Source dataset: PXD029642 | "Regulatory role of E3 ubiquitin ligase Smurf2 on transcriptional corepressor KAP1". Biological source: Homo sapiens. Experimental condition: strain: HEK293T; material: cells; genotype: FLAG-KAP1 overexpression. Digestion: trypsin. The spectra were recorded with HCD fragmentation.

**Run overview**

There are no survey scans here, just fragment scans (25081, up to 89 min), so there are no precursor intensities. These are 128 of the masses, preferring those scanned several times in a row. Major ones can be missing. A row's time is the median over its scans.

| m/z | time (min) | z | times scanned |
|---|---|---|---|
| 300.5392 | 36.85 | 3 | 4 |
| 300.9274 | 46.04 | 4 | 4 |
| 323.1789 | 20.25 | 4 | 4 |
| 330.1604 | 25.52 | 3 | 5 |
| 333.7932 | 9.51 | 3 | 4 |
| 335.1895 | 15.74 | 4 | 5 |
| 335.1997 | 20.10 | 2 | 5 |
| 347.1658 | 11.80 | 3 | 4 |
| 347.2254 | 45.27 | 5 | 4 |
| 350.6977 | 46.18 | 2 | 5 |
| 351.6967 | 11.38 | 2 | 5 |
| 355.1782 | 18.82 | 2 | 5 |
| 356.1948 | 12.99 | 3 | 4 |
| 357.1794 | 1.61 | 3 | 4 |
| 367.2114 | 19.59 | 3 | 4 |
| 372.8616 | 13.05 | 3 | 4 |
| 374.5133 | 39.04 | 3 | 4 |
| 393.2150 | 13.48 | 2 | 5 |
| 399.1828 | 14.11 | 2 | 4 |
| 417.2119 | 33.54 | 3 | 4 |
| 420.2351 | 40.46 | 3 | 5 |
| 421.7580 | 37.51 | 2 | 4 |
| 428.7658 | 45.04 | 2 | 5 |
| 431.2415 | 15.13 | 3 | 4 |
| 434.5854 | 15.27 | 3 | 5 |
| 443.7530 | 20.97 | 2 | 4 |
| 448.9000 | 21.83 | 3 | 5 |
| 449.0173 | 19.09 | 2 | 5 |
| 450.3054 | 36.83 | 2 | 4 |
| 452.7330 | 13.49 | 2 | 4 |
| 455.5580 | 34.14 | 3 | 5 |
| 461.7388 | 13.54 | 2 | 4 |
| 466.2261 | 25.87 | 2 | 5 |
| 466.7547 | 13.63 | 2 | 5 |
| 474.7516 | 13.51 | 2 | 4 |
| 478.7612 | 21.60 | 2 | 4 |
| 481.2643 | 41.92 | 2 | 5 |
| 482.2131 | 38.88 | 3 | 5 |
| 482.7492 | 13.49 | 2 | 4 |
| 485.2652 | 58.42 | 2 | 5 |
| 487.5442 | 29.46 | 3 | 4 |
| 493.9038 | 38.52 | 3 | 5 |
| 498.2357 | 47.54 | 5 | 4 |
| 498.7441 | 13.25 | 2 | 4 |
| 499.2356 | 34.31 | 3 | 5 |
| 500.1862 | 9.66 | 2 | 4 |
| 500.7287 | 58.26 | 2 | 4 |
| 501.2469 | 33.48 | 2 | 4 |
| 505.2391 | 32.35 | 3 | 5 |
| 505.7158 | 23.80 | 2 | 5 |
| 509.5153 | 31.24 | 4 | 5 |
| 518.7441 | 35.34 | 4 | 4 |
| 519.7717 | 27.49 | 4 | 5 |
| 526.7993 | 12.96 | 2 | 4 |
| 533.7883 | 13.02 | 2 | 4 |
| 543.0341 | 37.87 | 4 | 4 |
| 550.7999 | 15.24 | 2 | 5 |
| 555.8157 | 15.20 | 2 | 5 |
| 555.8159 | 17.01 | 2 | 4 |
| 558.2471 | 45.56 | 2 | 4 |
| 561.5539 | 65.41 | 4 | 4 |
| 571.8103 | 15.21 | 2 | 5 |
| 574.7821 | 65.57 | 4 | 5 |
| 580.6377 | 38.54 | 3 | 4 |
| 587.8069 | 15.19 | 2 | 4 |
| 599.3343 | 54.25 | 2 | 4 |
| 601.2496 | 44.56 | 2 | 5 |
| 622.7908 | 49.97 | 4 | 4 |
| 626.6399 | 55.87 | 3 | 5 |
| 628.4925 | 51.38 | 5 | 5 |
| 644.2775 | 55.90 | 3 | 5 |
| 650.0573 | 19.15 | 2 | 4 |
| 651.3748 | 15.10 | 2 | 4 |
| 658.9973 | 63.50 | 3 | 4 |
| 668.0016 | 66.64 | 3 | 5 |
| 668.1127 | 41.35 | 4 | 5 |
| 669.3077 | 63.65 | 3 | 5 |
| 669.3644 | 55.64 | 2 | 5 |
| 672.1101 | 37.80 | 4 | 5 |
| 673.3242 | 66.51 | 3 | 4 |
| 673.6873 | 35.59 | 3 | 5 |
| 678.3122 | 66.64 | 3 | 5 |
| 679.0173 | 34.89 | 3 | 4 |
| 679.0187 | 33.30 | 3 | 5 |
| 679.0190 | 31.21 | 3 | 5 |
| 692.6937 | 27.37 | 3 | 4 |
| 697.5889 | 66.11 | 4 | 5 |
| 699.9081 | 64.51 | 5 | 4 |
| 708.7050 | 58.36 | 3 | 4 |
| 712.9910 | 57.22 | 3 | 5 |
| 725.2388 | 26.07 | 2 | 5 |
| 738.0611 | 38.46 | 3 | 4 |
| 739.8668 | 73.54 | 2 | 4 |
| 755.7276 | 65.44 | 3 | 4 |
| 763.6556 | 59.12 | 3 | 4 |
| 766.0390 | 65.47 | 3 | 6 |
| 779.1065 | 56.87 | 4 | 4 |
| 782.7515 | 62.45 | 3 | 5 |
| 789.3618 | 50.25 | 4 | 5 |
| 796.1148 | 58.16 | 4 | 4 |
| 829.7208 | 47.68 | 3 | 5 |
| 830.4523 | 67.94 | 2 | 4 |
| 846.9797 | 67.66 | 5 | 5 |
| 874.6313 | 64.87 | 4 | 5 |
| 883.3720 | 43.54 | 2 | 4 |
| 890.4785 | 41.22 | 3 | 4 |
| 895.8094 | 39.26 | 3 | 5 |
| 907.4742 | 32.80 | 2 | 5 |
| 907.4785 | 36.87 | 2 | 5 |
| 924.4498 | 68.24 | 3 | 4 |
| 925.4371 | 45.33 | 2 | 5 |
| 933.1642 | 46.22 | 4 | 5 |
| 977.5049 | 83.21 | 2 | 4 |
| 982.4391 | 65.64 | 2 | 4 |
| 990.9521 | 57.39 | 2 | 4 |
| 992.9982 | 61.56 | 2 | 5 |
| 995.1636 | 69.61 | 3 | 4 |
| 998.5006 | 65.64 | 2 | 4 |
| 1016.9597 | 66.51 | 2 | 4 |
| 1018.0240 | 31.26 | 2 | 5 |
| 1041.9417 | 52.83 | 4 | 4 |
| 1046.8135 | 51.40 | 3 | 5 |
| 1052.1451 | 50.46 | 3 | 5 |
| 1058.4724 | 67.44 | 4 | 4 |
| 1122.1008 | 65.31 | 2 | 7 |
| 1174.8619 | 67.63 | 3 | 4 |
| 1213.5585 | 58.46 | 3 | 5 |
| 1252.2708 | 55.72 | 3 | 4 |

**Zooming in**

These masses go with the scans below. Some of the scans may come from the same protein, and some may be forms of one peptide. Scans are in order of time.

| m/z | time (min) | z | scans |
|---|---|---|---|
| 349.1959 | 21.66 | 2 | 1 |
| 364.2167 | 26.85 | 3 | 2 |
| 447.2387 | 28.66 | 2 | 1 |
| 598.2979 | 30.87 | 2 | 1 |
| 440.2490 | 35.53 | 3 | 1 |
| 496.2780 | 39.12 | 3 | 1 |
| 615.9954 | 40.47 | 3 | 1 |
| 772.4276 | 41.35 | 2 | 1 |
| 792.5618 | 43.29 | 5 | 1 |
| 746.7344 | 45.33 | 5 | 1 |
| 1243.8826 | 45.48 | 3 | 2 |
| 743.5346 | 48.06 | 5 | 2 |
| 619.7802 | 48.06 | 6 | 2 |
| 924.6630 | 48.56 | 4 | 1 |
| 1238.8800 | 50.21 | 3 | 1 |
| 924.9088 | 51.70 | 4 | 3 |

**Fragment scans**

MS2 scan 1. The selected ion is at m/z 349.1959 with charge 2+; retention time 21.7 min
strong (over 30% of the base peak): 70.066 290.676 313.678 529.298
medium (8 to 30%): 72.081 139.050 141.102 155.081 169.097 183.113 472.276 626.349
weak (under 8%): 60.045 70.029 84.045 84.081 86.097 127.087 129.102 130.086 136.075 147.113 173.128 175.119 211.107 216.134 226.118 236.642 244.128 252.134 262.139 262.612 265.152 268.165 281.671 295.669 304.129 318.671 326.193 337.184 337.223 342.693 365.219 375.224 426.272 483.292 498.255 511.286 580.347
Peak labels: P immonium at 70.066, K-NH3 immonium at 84.081, L/I immonium at 86.097, PG-CO internal at 127.087, y(1)-H2O at 129.102, y(1)-NH3 at 130.086, a(2) at 141.102, y(1) at 147.113, PG internal at 155.081, b(2) at 169.097, b(3) at 226.118, y(4)(2+) at 236.642, y(2)-H2O at 244.128, PGP internal at 252.134, y(2) at 262.139, y(5)(2+) at 265.152, GPL internal at 268.165, y(6)(2+) at 313.678, PGPL internal at 365.219, y(3) at 375.224, y(4) at 472.276, y(5)-H2O at 511.286, y(5) at 529.298, y(6) at 626.349
First choice: APGPLS[+27.9949]K
Confidence: fairly high
Source protein: Transcription intermediary factor 1-beta (TRIM28, Q13263)

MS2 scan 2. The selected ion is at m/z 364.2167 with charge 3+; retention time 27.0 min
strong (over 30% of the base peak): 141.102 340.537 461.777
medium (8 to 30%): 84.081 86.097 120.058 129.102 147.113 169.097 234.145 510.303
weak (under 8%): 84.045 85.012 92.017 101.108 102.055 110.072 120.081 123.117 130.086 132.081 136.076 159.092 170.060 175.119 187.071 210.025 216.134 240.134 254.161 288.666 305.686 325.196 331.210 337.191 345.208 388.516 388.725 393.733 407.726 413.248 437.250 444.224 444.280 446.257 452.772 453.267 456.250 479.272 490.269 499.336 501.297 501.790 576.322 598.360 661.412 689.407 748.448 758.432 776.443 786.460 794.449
Compared with scan 1, this peptide measures about 393.25 Da heavier. The peaks in common include that scan's b(2) and y(1). Shifted by that mass, divided by the ion's charge: that scan's y(5)(2+) to 461.777 (y(9)(2+) here), y(6)(2+) to 510.303 (y(10)(2+) here).
Peak labels: K-NH3 immonium at 84.081, L/I immonium at 86.097, K immonium at 101.108, y(1)-H2O at 129.102, y(1)-NH3 at 130.086, a(2) at 141.102, y(1) at 147.113, b(2) at 169.097, y(2)-H2O at 216.134, y(2) at 234.145, PR internal at 254.161, PRA internal at 325.196, y(10)(3+) at 340.537, y(8)(2+) at 413.248, y(4) at 444.280, y(9)-H2O(2+) at 452.772, y(9)-NH3(2+) at 453.267, y(9)(2+) at 461.777, PRAPG internal at 479.272, y(10)-NH3(2+) at 501.790, y(10)(2+) at 510.303, PPRAPG internal at 576.322, y(6) at 598.360
First choice: APPRAPGPLSK
Confidence: high
Source protein: Transcription intermediary factor 1-beta (TRIM28, Q13263)

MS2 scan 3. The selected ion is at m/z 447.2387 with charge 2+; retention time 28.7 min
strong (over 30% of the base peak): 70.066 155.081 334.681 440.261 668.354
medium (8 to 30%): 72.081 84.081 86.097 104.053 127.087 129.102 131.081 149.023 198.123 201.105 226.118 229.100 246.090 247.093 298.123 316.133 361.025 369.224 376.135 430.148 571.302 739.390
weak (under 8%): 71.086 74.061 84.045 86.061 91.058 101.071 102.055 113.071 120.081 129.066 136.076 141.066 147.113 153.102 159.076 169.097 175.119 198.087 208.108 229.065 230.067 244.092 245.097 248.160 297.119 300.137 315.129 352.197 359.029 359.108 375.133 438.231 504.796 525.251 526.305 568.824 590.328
Peak labels: P immonium at 70.066, M immonium at 104.053, a(2) at 127.087, b(2) at 155.081, PA internal at 169.097, y(1) at 175.119, a(3) at 198.123, PM-CO internal at 201.105, b(3)-H2O at 208.108, b(3) at 226.118, PM internal at 229.100, APM internal at 300.137, y(6)(2+) at 334.681, y(3)-NH3 at 352.197, y(3) at 369.224, parent-H2O(2+) at 438.231, y(4) at 440.261, b(6) at 525.251, y(5) at 571.302, y(6) at 668.354, y(7) at 739.390
First choice: GPAPMAPPR
Confidence: high
Source protein: Transcription intermediary factor 1-beta (TRIM28, Q13263)

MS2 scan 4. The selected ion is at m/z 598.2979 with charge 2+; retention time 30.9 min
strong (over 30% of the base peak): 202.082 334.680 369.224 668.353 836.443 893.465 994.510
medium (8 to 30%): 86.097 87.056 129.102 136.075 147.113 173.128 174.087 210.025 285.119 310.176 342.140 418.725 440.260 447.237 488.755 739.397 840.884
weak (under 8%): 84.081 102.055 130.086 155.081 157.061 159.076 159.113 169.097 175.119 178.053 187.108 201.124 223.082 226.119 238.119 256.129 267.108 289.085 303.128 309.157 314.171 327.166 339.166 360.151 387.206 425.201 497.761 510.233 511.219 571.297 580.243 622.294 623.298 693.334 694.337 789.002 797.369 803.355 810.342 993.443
Relative to scan 3, this peptide measures about 302.12 Da heavier. Recurring here: that scan's y(1), y(3), y(4), y(5), y(6), y(6)(2+) and y(7).
Peak labels: a(1) at 87.056, GP internal at 155.081, TG internal at 159.076, PA internal at 169.097, a(2) at 174.087, y(1) at 175.119, b(2) at 202.082, GPA internal at 226.119, TGP-H2O internal at 238.119, TGP internal at 256.129, b(3)-H2O at 285.119, b(3) at 303.128, TGPA internal at 327.166, y(6)(2+) at 334.680, b(4)-H2O at 342.140, b(4) at 360.151, y(3) at 369.224, y(8)(2+) at 418.725, y(4) at 440.260, y(9)(2+) at 447.237, y(10)-H2O(2+) at 488.755, y(10)(2+) at 497.761, b(6)-H2O at 510.233, b(6)-NH3 at 511.219, y(5) at 571.297, y(6) at 668.353, y(7) at 739.397, b(9)-NH3 at 810.342, y(8) at 836.443, y(9) at 893.465, y(10) at 994.510
First choice: NSTGPAPMAPPR
Confidence: high
Source protein: Transcription intermediary factor 1-beta (TRIM28, Q13263)

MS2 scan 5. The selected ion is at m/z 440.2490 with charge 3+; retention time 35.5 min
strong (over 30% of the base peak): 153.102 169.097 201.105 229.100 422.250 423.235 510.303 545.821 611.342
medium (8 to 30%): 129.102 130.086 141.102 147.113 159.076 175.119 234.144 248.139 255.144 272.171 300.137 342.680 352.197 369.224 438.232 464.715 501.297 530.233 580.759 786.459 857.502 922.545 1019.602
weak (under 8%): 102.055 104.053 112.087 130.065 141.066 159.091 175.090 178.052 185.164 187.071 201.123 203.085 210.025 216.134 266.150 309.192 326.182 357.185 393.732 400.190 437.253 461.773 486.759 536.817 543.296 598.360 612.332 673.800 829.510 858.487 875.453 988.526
Compared with scan 2, the neutral mass is about 228.10 Da heavier. Shared peaks include that scan's y(1), y(2), y(6), y(9)(2+) and y(10)(2+).
Peak labels: M immonium at 104.053, R-NH3 immonium at 112.087, y(1)-H2O at 129.102, y(1)-NH3 at 130.086, AP-CO internal at 141.102, y(1) at 147.113, AP internal at 169.097, MA-CO internal at 175.090, a(2) at 201.105, LS internal at 201.123, MA internal at 203.085, y(2)-H2O at 216.134, b(2) at 229.100, y(2) at 234.144, APP internal at 266.150, b(3) at 300.137, APPR internal at 422.250, b(9)(2+) at 438.232, y(9)(2+) at 461.773, b(10)(2+) at 486.759, y(5) at 501.297, y(10)(2+) at 510.303, y(11)-H2O(2+) at 536.817, b(11)(2+) at 543.296, y(11)(2+) at 545.821, y(6) at 598.360, y(12)(2+) at 611.342, b(9) at 875.453, y(9) at 922.545, y(10) at 1019.602
First choice: PMAPPRAPGPLSK
Confidence: high
Source protein: Transcription intermediary factor 1-beta (TRIM28, Q13263)

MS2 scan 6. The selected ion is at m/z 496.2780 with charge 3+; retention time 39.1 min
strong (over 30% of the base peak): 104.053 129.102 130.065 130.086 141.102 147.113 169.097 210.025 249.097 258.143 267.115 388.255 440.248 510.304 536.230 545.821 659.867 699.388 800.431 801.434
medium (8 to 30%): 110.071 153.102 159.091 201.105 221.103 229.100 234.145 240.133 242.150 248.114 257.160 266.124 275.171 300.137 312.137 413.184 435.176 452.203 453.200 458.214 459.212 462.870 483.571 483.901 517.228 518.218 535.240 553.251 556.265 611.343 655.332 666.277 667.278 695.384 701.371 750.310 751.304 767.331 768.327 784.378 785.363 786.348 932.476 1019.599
Against scan 5, this peptide measures about 168.09 Da heavier. Recurring here: scan 5's y(1), y(2), y(10), y(10)(2+), y(11)(2+) and y(12)(2+).
Peak labels: M immonium at 104.053, y(1)-H2O at 129.102, y(1)-NH3 at 130.086, a(2) at 141.102, y(1) at 147.113, b(2) at 169.097, y(2) at 234.145, y(5)-H2O(2+) at 242.150, APM internal at 300.137, y(13)(3+) at 440.248, y(10)(2+) at 510.304, y(11)(2+) at 545.821, y(12)(2+) at 611.343, y(13)(2+) at 659.867, y(14)(2+) at 695.384, y(10) at 1019.599
First choice: PAPMAPPRAPGPLSK
Confidence: high
Source protein: Transcription intermediary factor 1-beta (TRIM28, Q13263)

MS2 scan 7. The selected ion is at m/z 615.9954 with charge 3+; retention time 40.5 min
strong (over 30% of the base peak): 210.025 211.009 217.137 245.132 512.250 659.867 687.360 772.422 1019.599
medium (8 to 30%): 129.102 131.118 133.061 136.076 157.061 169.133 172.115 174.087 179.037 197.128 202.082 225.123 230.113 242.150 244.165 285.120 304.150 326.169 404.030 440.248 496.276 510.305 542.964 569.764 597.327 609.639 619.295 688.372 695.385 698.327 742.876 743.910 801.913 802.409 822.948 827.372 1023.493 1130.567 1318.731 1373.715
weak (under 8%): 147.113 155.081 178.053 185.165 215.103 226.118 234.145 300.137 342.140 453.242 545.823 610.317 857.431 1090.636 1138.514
Against scan 6, the neutral mass is about 359.15 Da heavier. Shared peaks include that scan's y(1), y(2), y(10), y(10)(2+), y(11)(2+), y(13)(2+) and y(14)(2+).
Peak labels: y(1)-H2O at 129.102, y(1) at 147.113, a(2) at 174.087, b(2) at 202.082, GPA internal at 226.118, y(2) at 234.145, y(5)-H2O(2+) at 242.150, b(3)-H2O at 285.120, APM internal at 300.137, b(4)-H2O at 342.140, y(10)(2+) at 510.305, y(11)(2+) at 545.823, parent-NH3(3+) at 610.317, y(13)(2+) at 659.867, y(14)(2+) at 695.385, y(15)(2+) at 743.910, y(16)(2+) at 772.422, y(17)(2+) at 822.948, b(9) at 827.372, y(10) at 1019.599, y(11) at 1090.636, y(13) at 1318.731
First choice: NSTGPAPMAPPRAPGPLSK
Confidence: high
Source protein: Transcription intermediary factor 1-beta (TRIM28, Q13263)

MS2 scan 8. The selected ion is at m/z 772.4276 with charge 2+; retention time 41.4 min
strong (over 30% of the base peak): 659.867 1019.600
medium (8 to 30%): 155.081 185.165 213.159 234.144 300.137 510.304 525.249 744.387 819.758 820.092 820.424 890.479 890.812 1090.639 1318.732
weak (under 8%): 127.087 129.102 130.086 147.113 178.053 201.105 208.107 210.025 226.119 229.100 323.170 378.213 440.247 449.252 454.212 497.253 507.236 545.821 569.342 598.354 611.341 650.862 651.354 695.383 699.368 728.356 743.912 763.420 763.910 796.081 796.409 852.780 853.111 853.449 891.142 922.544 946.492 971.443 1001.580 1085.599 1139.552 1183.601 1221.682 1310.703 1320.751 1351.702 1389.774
Relative to scan 6, this peptide measures about 57.03 Da heavier. Recurring here: that scan's y(1), y(2), y(10), y(10)(2+), y(11)(2+), y(12)(2+), y(13)(2+) and y(14)(2+). Moved by the same mass: scan 6's b(2) to 226.119 (b(3) here).
Peak labels: a(2) at 127.087, y(1)-H2O at 129.102, y(1)-NH3 at 130.086, y(1) at 147.113, b(2) at 155.081, PM-CO internal at 201.105, b(3)-H2O at 208.107, b(3) at 226.119, PM internal at 229.100, y(2) at 234.144, APM internal at 300.137, b(4) at 323.170, b(5) at 454.212, a(6) at 497.253, b(6)-H2O at 507.236, y(10)(2+) at 510.304, b(6) at 525.249, y(11)(2+) at 545.821, y(6) at 598.354, y(12)(2+) at 611.341, y(13)-H2O(2+) at 650.862, y(13)-NH3(2+) at 651.354, y(13)(2+) at 659.867, y(14)(2+) at 695.383, b(15)(2+) at 699.368, y(15)(2+) at 743.912, parent-H2O(2+) at 763.420, parent-NH3(2+) at 763.910, y(9) at 922.544, b(10) at 946.492, y(10)-H2O at 1001.580, y(10) at 1019.600, y(11) at 1090.639, y(12) at 1221.682, b(14) at 1310.703, y(13) at 1318.732, y(14) at 1389.774
First choice: GPAPMAPPRAPGPLSK
Confidence: high
Source protein: Transcription intermediary factor 1-beta (TRIM28, Q13263)

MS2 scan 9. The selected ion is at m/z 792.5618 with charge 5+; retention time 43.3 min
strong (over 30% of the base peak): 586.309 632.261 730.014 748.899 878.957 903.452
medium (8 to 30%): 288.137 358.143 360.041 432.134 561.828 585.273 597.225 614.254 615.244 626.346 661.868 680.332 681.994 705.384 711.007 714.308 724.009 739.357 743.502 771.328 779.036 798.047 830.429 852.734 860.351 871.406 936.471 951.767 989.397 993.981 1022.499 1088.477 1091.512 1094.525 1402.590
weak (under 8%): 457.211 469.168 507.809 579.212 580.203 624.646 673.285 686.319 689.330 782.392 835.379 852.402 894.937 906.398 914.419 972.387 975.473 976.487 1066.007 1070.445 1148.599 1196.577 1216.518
Peak labels: PME internal at 358.143, PMEV internal at 457.211, y(10)(2+) at 561.828, PMEVQ internal at 585.273, y(16)(3+) at 586.309, b(7)-H2O at 614.254, b(7)-NH3 at 615.244, y(17)(3+) at 624.646, y(11)(2+) at 626.346, b(7) at 632.261, y(12)(2+) at 661.868, y(19)(3+) at 681.994, y(13)(2+) at 705.384, y(20)(3+) at 711.007, PMEVQE internal at 714.308, y(21)(3+) at 730.014, y(14)(2+) at 748.899, y(22)(3+) at 779.036, y(23)(3+) at 798.047, y(15)(2+) at 830.429, y(24)(3+) at 852.402, y(24)(3+) isotope at 852.734, b(9) at 860.351, y(25)(3+) at 871.406, y(16)(2+) at 878.957, y(26)(3+) at 914.419, y(17)(2+) at 936.471, b(10) at 989.397, y(18)(2+) at 993.981, y(19)(2+) at 1022.499, y(20)(2+) at 1066.007, b(11)-H2O at 1070.445, b(11) at 1088.477, y(21)(2+) at 1094.525, y(23)(2+) at 1196.577, b(12) at 1216.518, b(14) at 1402.590
First choice: QGSGSSQPMEVQEGYGFGSGDDPYSSAEPHVSGVKRSR via the M+2 peak
Confidence: high
Source protein: Transcription intermediary factor 1-beta (TRIM28, Q13263)

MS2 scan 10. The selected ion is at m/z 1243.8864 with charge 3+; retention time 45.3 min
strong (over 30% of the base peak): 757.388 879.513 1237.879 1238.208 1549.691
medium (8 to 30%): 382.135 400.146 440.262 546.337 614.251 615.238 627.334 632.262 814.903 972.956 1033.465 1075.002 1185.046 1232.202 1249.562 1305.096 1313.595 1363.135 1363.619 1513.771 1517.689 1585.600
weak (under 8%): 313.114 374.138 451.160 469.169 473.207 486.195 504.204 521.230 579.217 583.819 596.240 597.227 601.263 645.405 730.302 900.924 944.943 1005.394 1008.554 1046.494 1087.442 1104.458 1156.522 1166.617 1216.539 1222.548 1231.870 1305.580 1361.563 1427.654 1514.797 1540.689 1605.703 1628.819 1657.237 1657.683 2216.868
Peak labels: b(4)-NH3 at 313.114, PM[+15.9949]E internal at 374.138, b(5)-NH3 at 400.146, y(8)(2+) at 440.262, PM[+15.9949]EV internal at 473.207, b(6)-H2O at 486.195, b(6) at 504.204, y(5) at 546.337, y(11)(2+) at 583.819, PM[+15.9949]EVQ internal at 601.263, b(7)-H2O at 614.251, b(7)-NH3 at 615.238, y(12)(2+) at 627.334, b(7) at 632.262, y(6) at 645.405, y(14)(2+) at 757.388, y(15)(2+) at 814.903, y(8) at 879.513, y(17)(2+) at 900.924, y(19)(2+) at 972.956, b(10) at 1005.394, y(9) at 1008.554, y(20)(2+) at 1046.494, y(21)(2+) at 1075.002, b(11)-NH3 at 1087.442, b(11) at 1104.458, y(22)(2+) at 1156.522, y(11) at 1166.617, y(23)(2+) at 1185.046, parent-CH4SO(3+) at 1222.548, parent-H2O(3+) at 1237.879, parent-NH3(3+) at 1238.208, y(24)(2+) at 1249.562, y(25)-NH3(2+) at 1305.096, y(25)(2+) at 1313.595, b(13) at 1361.563, y(26)(2+) at 1363.135, y(27)(2+) at 1427.654, y(14) at 1513.771, y(29)-CH4SO(2+) at 1517.689, y(29)-H2O(2+) at 1540.689, y(29)(2+) at 1549.691, y(15) at 1628.819, y(31)(2+) at 1657.237, b(22) at 2216.868
First choice: QGSGSSQPM[+15.9949]EVQEGYGFGSGDDPYSSAEPHVSGVKR
Confidence: high
Source protein: Transcription intermediary factor 1-beta (TRIM28, Q13263)

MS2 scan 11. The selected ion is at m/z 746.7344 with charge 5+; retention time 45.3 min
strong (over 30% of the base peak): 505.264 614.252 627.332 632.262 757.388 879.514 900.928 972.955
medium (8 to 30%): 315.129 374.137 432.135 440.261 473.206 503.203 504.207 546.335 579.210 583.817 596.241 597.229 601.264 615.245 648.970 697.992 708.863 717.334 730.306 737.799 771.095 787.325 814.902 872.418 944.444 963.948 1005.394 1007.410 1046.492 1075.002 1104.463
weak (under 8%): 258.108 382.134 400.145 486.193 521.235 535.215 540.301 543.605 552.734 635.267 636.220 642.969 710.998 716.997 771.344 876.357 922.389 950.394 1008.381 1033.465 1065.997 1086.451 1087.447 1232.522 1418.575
The same neutral mass as scan 10, in a different charge state and at about the same time. Shared peaks include that scan's y(11)(2+), y(12)(2+), y(14)(2+), y(15)(2+), y(17)(2+), y(19)(2+), y(20)(2+) and y(21)(2+).
Peak labels: QE internal at 258.108, QEG internal at 315.129, PM[+15.9949]E internal at 374.137, b(5)-NH3 at 400.145, y(8)(2+) at 440.261, PM[+15.9949]EV internal at 473.206, b(6)-H2O at 486.193, b(6) at 504.207, y(14)(3+) at 505.264, y(10)(2+) at 540.301, y(15)(3+) at 543.605, y(5) at 546.335, y(11)(2+) at 583.817, PM[+15.9949]EVQ internal at 601.264, b(7)-H2O at 614.252, y(12)(2+) at 627.332, b(7) at 632.262, PYSSAE internal at 635.267, y(19)(3+) at 648.970, y(20)(3+) at 697.992, y(13)(2+) at 708.863, y(21)(3+) at 716.997, y(21)(3+) isotope at 717.334, PM[+15.9949]EVQE internal at 730.306, y(14)(2+) at 757.388, y(15)(2+) at 814.902, y(16)(2+) at 872.418, b(9) at 876.357, y(8) at 879.514, y(17)(2+) at 900.928, y(18)(2+) at 944.444, y(19)-H2O(2+) at 963.948, y(19)(2+) at 972.955, b(10) at 1005.394, y(29)(3+) at 1033.465, y(20)(2+) at 1046.492, y(21)-H2O(2+) at 1065.997, y(21)(2+) at 1075.002, b(11)-H2O at 1086.451, b(11)-H2O isotope at 1087.447, b(11) at 1104.463, b(12) at 1232.522, b(14) at 1418.575
First choice: QGSGSSQPM[+15.9949]EVQEGYGFGSGDDPYSSAEPHVSGVKR
Confidence: high
Source protein: Transcription intermediary factor 1-beta (TRIM28, Q13263)

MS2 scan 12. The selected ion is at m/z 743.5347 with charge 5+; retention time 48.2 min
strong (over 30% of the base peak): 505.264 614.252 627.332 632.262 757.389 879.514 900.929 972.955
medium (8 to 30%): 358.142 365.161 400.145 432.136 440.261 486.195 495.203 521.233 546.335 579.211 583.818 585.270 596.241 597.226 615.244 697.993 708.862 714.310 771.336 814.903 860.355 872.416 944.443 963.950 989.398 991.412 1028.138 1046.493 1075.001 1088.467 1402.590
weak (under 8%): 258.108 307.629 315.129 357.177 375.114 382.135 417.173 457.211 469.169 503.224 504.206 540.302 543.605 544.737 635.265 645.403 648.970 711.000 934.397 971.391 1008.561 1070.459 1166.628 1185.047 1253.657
Against scan 11, the neutral mass is about 16.00 Da lighter. Shared peaks include scan 11's y(16)(2+), y(17)(2+), y(18)(2+), y(19)(2+), y(19)(3+), y(20)(2+), y(20)(3+) and y(21)(2+). Moved by the same mass, divided by the ion's charge: that scan's b(9) to 860.355, b(10) to 989.398, b(11) to 1088.467, b(14) to 1402.590, y(29)(3+) to 1028.138.
Peak labels: QE internal at 258.108, QEG internal at 315.129, EVQ internal at 357.177, PME internal at 358.142, SGDD internal at 375.114, b(5)-NH3 at 400.145, b(5) at 417.173, y(8)(2+) at 440.261, PMEV internal at 457.211, b(6)-H2O at 486.195, b(6) at 504.206, y(14)(3+) at 505.264, y(10)(2+) at 540.302, y(15)(3+) at 543.605, y(5) at 546.335, y(11)(2+) at 583.818, PMEVQ internal at 585.270, b(7)-H2O at 614.252, y(12)(2+) at 627.332, b(7) at 632.262, PYSSAE internal at 635.265, y(6) at 645.403, y(19)(3+) at 648.970, y(20)(3+) at 697.993, y(13)(2+) at 708.862, PMEVQE internal at 714.310, y(14)(2+) at 757.389, y(15)(2+) at 814.903, b(9) at 860.355, y(16)(2+) at 872.416, y(8) at 879.514, y(17)(2+) at 900.929, y(18)(2+) at 944.443, y(19)-H2O(2+) at 963.950, b(10)-H2O at 971.391, y(19)(2+) at 972.955, b(10) at 989.398, y(9) at 1008.561, y(29)(3+) at 1028.138, y(20)(2+) at 1046.493, b(11)-H2O at 1070.459, y(21)(2+) at 1075.001, b(11) at 1088.467, y(11) at 1166.628, y(23)(2+) at 1185.047, y(12) at 1253.657, b(14) at 1402.590
First choice: QGSGSSQPMEVQEGYGFGSGDDPYSSAEPHVSGVKR
Confidence: high
Source protein: Transcription intermediary factor 1-beta (TRIM28, Q13263)

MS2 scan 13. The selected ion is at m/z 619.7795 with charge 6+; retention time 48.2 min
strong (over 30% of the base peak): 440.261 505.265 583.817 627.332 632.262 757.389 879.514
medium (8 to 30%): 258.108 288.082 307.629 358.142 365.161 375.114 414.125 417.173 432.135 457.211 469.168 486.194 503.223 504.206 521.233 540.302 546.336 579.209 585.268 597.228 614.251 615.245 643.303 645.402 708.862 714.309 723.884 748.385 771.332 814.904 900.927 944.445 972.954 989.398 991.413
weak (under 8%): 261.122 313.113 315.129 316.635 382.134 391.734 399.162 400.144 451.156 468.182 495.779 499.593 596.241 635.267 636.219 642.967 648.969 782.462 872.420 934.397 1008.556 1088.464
The same neutral mass as scan 12, in a different charge state and at about the same time. Shared peaks include that scan's y(14)(2+), y(14)(3+), y(15)(2+), y(16)(2+), y(17)(2+), y(18)(2+), y(19)(2+) and y(19)(3+).
Peak labels: QE internal at 258.108, PY internal at 261.122, GDD internal at 288.082, b(4)-NH3 at 313.113, QEG internal at 315.129, PME internal at 358.142, SGDD internal at 375.114, y(7)(2+) at 391.734, b(5)-H2O at 399.162, b(5)-NH3 at 400.144, b(5) at 417.173, y(8)(2+) at 440.261, PMEV internal at 457.211, b(6)-H2O at 486.194, y(9)-H2O(2+) at 495.779, b(6) at 504.206, y(14)(3+) at 505.265, y(10)(2+) at 540.302, y(5) at 546.336, y(11)(2+) at 583.817, PMEVQ internal at 585.268, b(7)-H2O at 614.251, y(12)(2+) at 627.332, b(7) at 632.262, PYSSAE internal at 635.267, y(6) at 645.402, y(19)(3+) at 648.969, y(13)(2+) at 708.862, PMEVQE internal at 714.309, y(14)-H2O(2+) at 748.385, y(14)(2+) at 757.389, y(7) at 782.462, y(15)(2+) at 814.904, y(16)(2+) at 872.420, y(8) at 879.514, y(17)(2+) at 900.927, y(18)(2+) at 944.445, y(19)(2+) at 972.954, b(10) at 989.398, y(9) at 1008.556, b(11) at 1088.464
First choice: QGSGSSQPMEVQEGYGFGSGDDPYSSAEPHVSGVKR
Confidence: high
Source protein: Transcription intermediary factor 1-beta (TRIM28, Q13263)

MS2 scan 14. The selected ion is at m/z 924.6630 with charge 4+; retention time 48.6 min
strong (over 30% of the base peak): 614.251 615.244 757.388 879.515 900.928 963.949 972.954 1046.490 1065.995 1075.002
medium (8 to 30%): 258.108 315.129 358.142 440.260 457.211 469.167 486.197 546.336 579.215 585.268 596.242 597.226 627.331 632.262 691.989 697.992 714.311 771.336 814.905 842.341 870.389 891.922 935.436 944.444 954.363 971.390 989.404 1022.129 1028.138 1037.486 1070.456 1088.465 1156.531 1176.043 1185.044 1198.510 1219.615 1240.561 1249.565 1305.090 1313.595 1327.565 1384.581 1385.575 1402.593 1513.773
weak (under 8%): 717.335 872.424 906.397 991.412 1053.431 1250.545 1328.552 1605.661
Peak labels: none
First choice: no confident match

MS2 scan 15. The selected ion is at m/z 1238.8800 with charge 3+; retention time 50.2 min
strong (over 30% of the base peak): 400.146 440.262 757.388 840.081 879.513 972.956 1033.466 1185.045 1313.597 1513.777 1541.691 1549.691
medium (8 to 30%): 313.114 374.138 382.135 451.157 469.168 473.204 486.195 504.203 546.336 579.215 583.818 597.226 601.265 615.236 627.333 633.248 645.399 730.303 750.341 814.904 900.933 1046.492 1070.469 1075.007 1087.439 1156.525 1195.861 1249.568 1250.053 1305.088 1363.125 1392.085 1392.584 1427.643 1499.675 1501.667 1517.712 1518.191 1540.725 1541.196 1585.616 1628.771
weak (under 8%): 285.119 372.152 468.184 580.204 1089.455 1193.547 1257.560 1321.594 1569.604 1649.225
Against scan 12, the neutral mass is about 0.98 Da heavier. The peaks in common include scan 12's y(12)(2+), y(14)(2+), y(15)(2+), y(17)(2+), y(19)(2+), y(20)(2+), y(21)(2+) and y(23)(2+). Moved by the same mass: scan 12's b(7) to 633.248, b(11) to 1089.455.
Peak labels: b(4)-NH3 at 313.114, b(5)-NH3 at 400.146, y(8)(2+) at 440.262, b(6)-H2O at 486.195, b(6) at 504.203, y(5) at 546.336, y(11)(2+) at 583.818, b(7)-H2O at 615.236, y(12)(2+) at 627.333, b(7) at 633.248, y(6) at 645.399, b(8) at 730.303, y(14)(2+) at 757.388, y(15)(2+) at 814.904, y(8) at 879.513, y(17)(2+) at 900.933, y(19)(2+) at 972.956, y(20)(2+) at 1046.492, y(21)(2+) at 1075.007, b(11) at 1089.455, y(22)(2+) at 1156.525, y(23)(2+) at 1185.045, y(24)(2+) at 1249.568, y(25)-NH3(2+) at 1305.088, y(25)(2+) at 1313.597, y(26)(2+) at 1363.125, y(27)(2+) at 1427.643, y(14) at 1513.777, y(29)(2+) at 1541.691
First choice: QGSGSSQ[+0.9840]PMEVQEGYGFGSGDDPYSSAEPHVSGVKR
Confidence: low
Next best: Q[+0.9840]GSGSSQPMEVQEGYGFGSGDDPYSSAEPHVSGVKR (low)
Source protein: Transcription intermediary factor 1-beta (TRIM28, Q13263)

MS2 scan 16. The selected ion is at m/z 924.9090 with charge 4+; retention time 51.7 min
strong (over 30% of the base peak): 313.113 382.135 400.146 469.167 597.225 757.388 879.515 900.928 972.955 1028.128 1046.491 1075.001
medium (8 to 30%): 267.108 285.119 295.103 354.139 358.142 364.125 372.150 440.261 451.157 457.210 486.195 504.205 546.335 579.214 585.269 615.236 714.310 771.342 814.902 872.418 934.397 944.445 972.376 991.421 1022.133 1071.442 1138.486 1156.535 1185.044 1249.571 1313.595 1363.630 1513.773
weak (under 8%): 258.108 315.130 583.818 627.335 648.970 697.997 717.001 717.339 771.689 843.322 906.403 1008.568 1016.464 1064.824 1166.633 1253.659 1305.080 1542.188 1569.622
Relative to scan 13, the neutral mass is about 17.03 Da lighter. Recurring here: scan 13's y(12)(2+), y(14)(2+), y(15)(2+), y(16)(2+), y(17)(2+), y(18)(2+), y(19)(2+) and y(19)(3+). Moved by the same mass: that scan's b(5) to 400.146, b(7) to 615.236, b(10) to 972.376, b(11) to 1071.442.
Peak labels: QE internal at 258.108, a(4) at 285.119, b(4)-H2O at 295.103, b(4) at 313.113, QEG internal at 315.130, PME internal at 358.142, a(5) at 372.150, b(5)-H2O at 382.135, b(5) at 400.146, y(8)(2+) at 440.261, PMEV internal at 457.210, b(6)-H2O at 469.167, y(5) at 546.335, y(11)(2+) at 583.818, PMEVQ internal at 585.269, b(7)-H2O at 597.225, b(7) at 615.236, y(12)(2+) at 627.335, y(19)(3+) at 648.970, y(20)(3+) at 697.997, PMEVQE internal at 714.310, y(21)(3+) at 717.001, y(21)(3+) isotope at 717.339, y(14)(2+) at 757.388, y(15)(2+) at 814.902, b(9) at 843.322, y(16)(2+) at 872.418, y(8) at 879.515, y(17)(2+) at 900.928, y(18)(2+) at 944.445, b(10) at 972.376, y(19)(2+) at 972.955, y(9) at 1008.568, y(29)(3+) at 1028.128, y(20)(2+) at 1046.491, b(11) at 1071.442, y(21)(2+) at 1075.001, y(22)(2+) at 1156.535, y(11) at 1166.633, y(23)(2+) at 1185.044, y(24)(2+) at 1249.571, y(12) at 1253.659, y(25)-NH3(2+) at 1305.080, y(25)(2+) at 1313.595, y(14) at 1513.773
First choice: [-17.0265]-QGSGSSQPMEVQEGYGFGSGDDPYSSAEPHVSGVKR
Confidence: high
Source protein: Transcription intermediary factor 1-beta (TRIM28, Q13263)

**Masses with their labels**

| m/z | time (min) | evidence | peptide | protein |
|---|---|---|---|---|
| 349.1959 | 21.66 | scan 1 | APGPLS[+27.9949]K | TRIM28 |
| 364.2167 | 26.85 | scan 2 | APPRAPGPLSK | TRIM28 |
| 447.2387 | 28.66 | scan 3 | GPAPMAPPR | TRIM28 |
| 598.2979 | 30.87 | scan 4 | NSTGPAPMAPPR | TRIM28 |
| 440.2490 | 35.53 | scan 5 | PMAPPRAPGPLSK | TRIM28 |
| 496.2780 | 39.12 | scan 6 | PAPMAPPRAPGPLSK | TRIM28 |
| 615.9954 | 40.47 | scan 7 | NSTGPAPMAPPRAPGPLSK | TRIM28 |
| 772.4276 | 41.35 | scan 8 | GPAPMAPPRAPGPLSK | TRIM28 |
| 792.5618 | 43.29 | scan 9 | QGSGSSQPMEVQEGYGFGSGDDPYSSAEPHVSGVKRSR via the M+2 peak | TRIM28 |
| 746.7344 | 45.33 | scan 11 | QGSGSSQPM[+15.9949]EVQEGYGFGSGDDPYSSAEPHVSGVKR | TRIM28 |
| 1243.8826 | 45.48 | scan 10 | QGSGSSQPM[+15.9949]EVQEGYGFGSGDDPYSSAEPHVSGVKR | TRIM28 |
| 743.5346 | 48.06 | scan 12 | QGSGSSQPMEVQEGYGFGSGDDPYSSAEPHVSGVKR | TRIM28 |
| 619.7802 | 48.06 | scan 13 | QGSGSSQPMEVQEGYGFGSGDDPYSSAEPHVSGVKR | TRIM28 |
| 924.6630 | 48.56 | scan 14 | not assigned | - |
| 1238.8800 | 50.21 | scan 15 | QGSGSSQ[+0.9840]PMEVQEGYGFGSGDDPYSSAEPHVSGVKR (site uncertain) | TRIM28 |
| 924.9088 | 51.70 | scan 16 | [-17.0265]-QGSGSSQPMEVQEGYGFGSGDDPYSSAEPHVSGVKR | TRIM28 |

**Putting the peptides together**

- Scans 1, 2, 3, 4, 5, 6, 7, 8, 9, 10, 11, 12, 13, 15 and 16: 10 peptides of Transcription intermediary factor 1-beta (TRIM28, Q13263). These scans cover residues 416-472 of its 835 residues.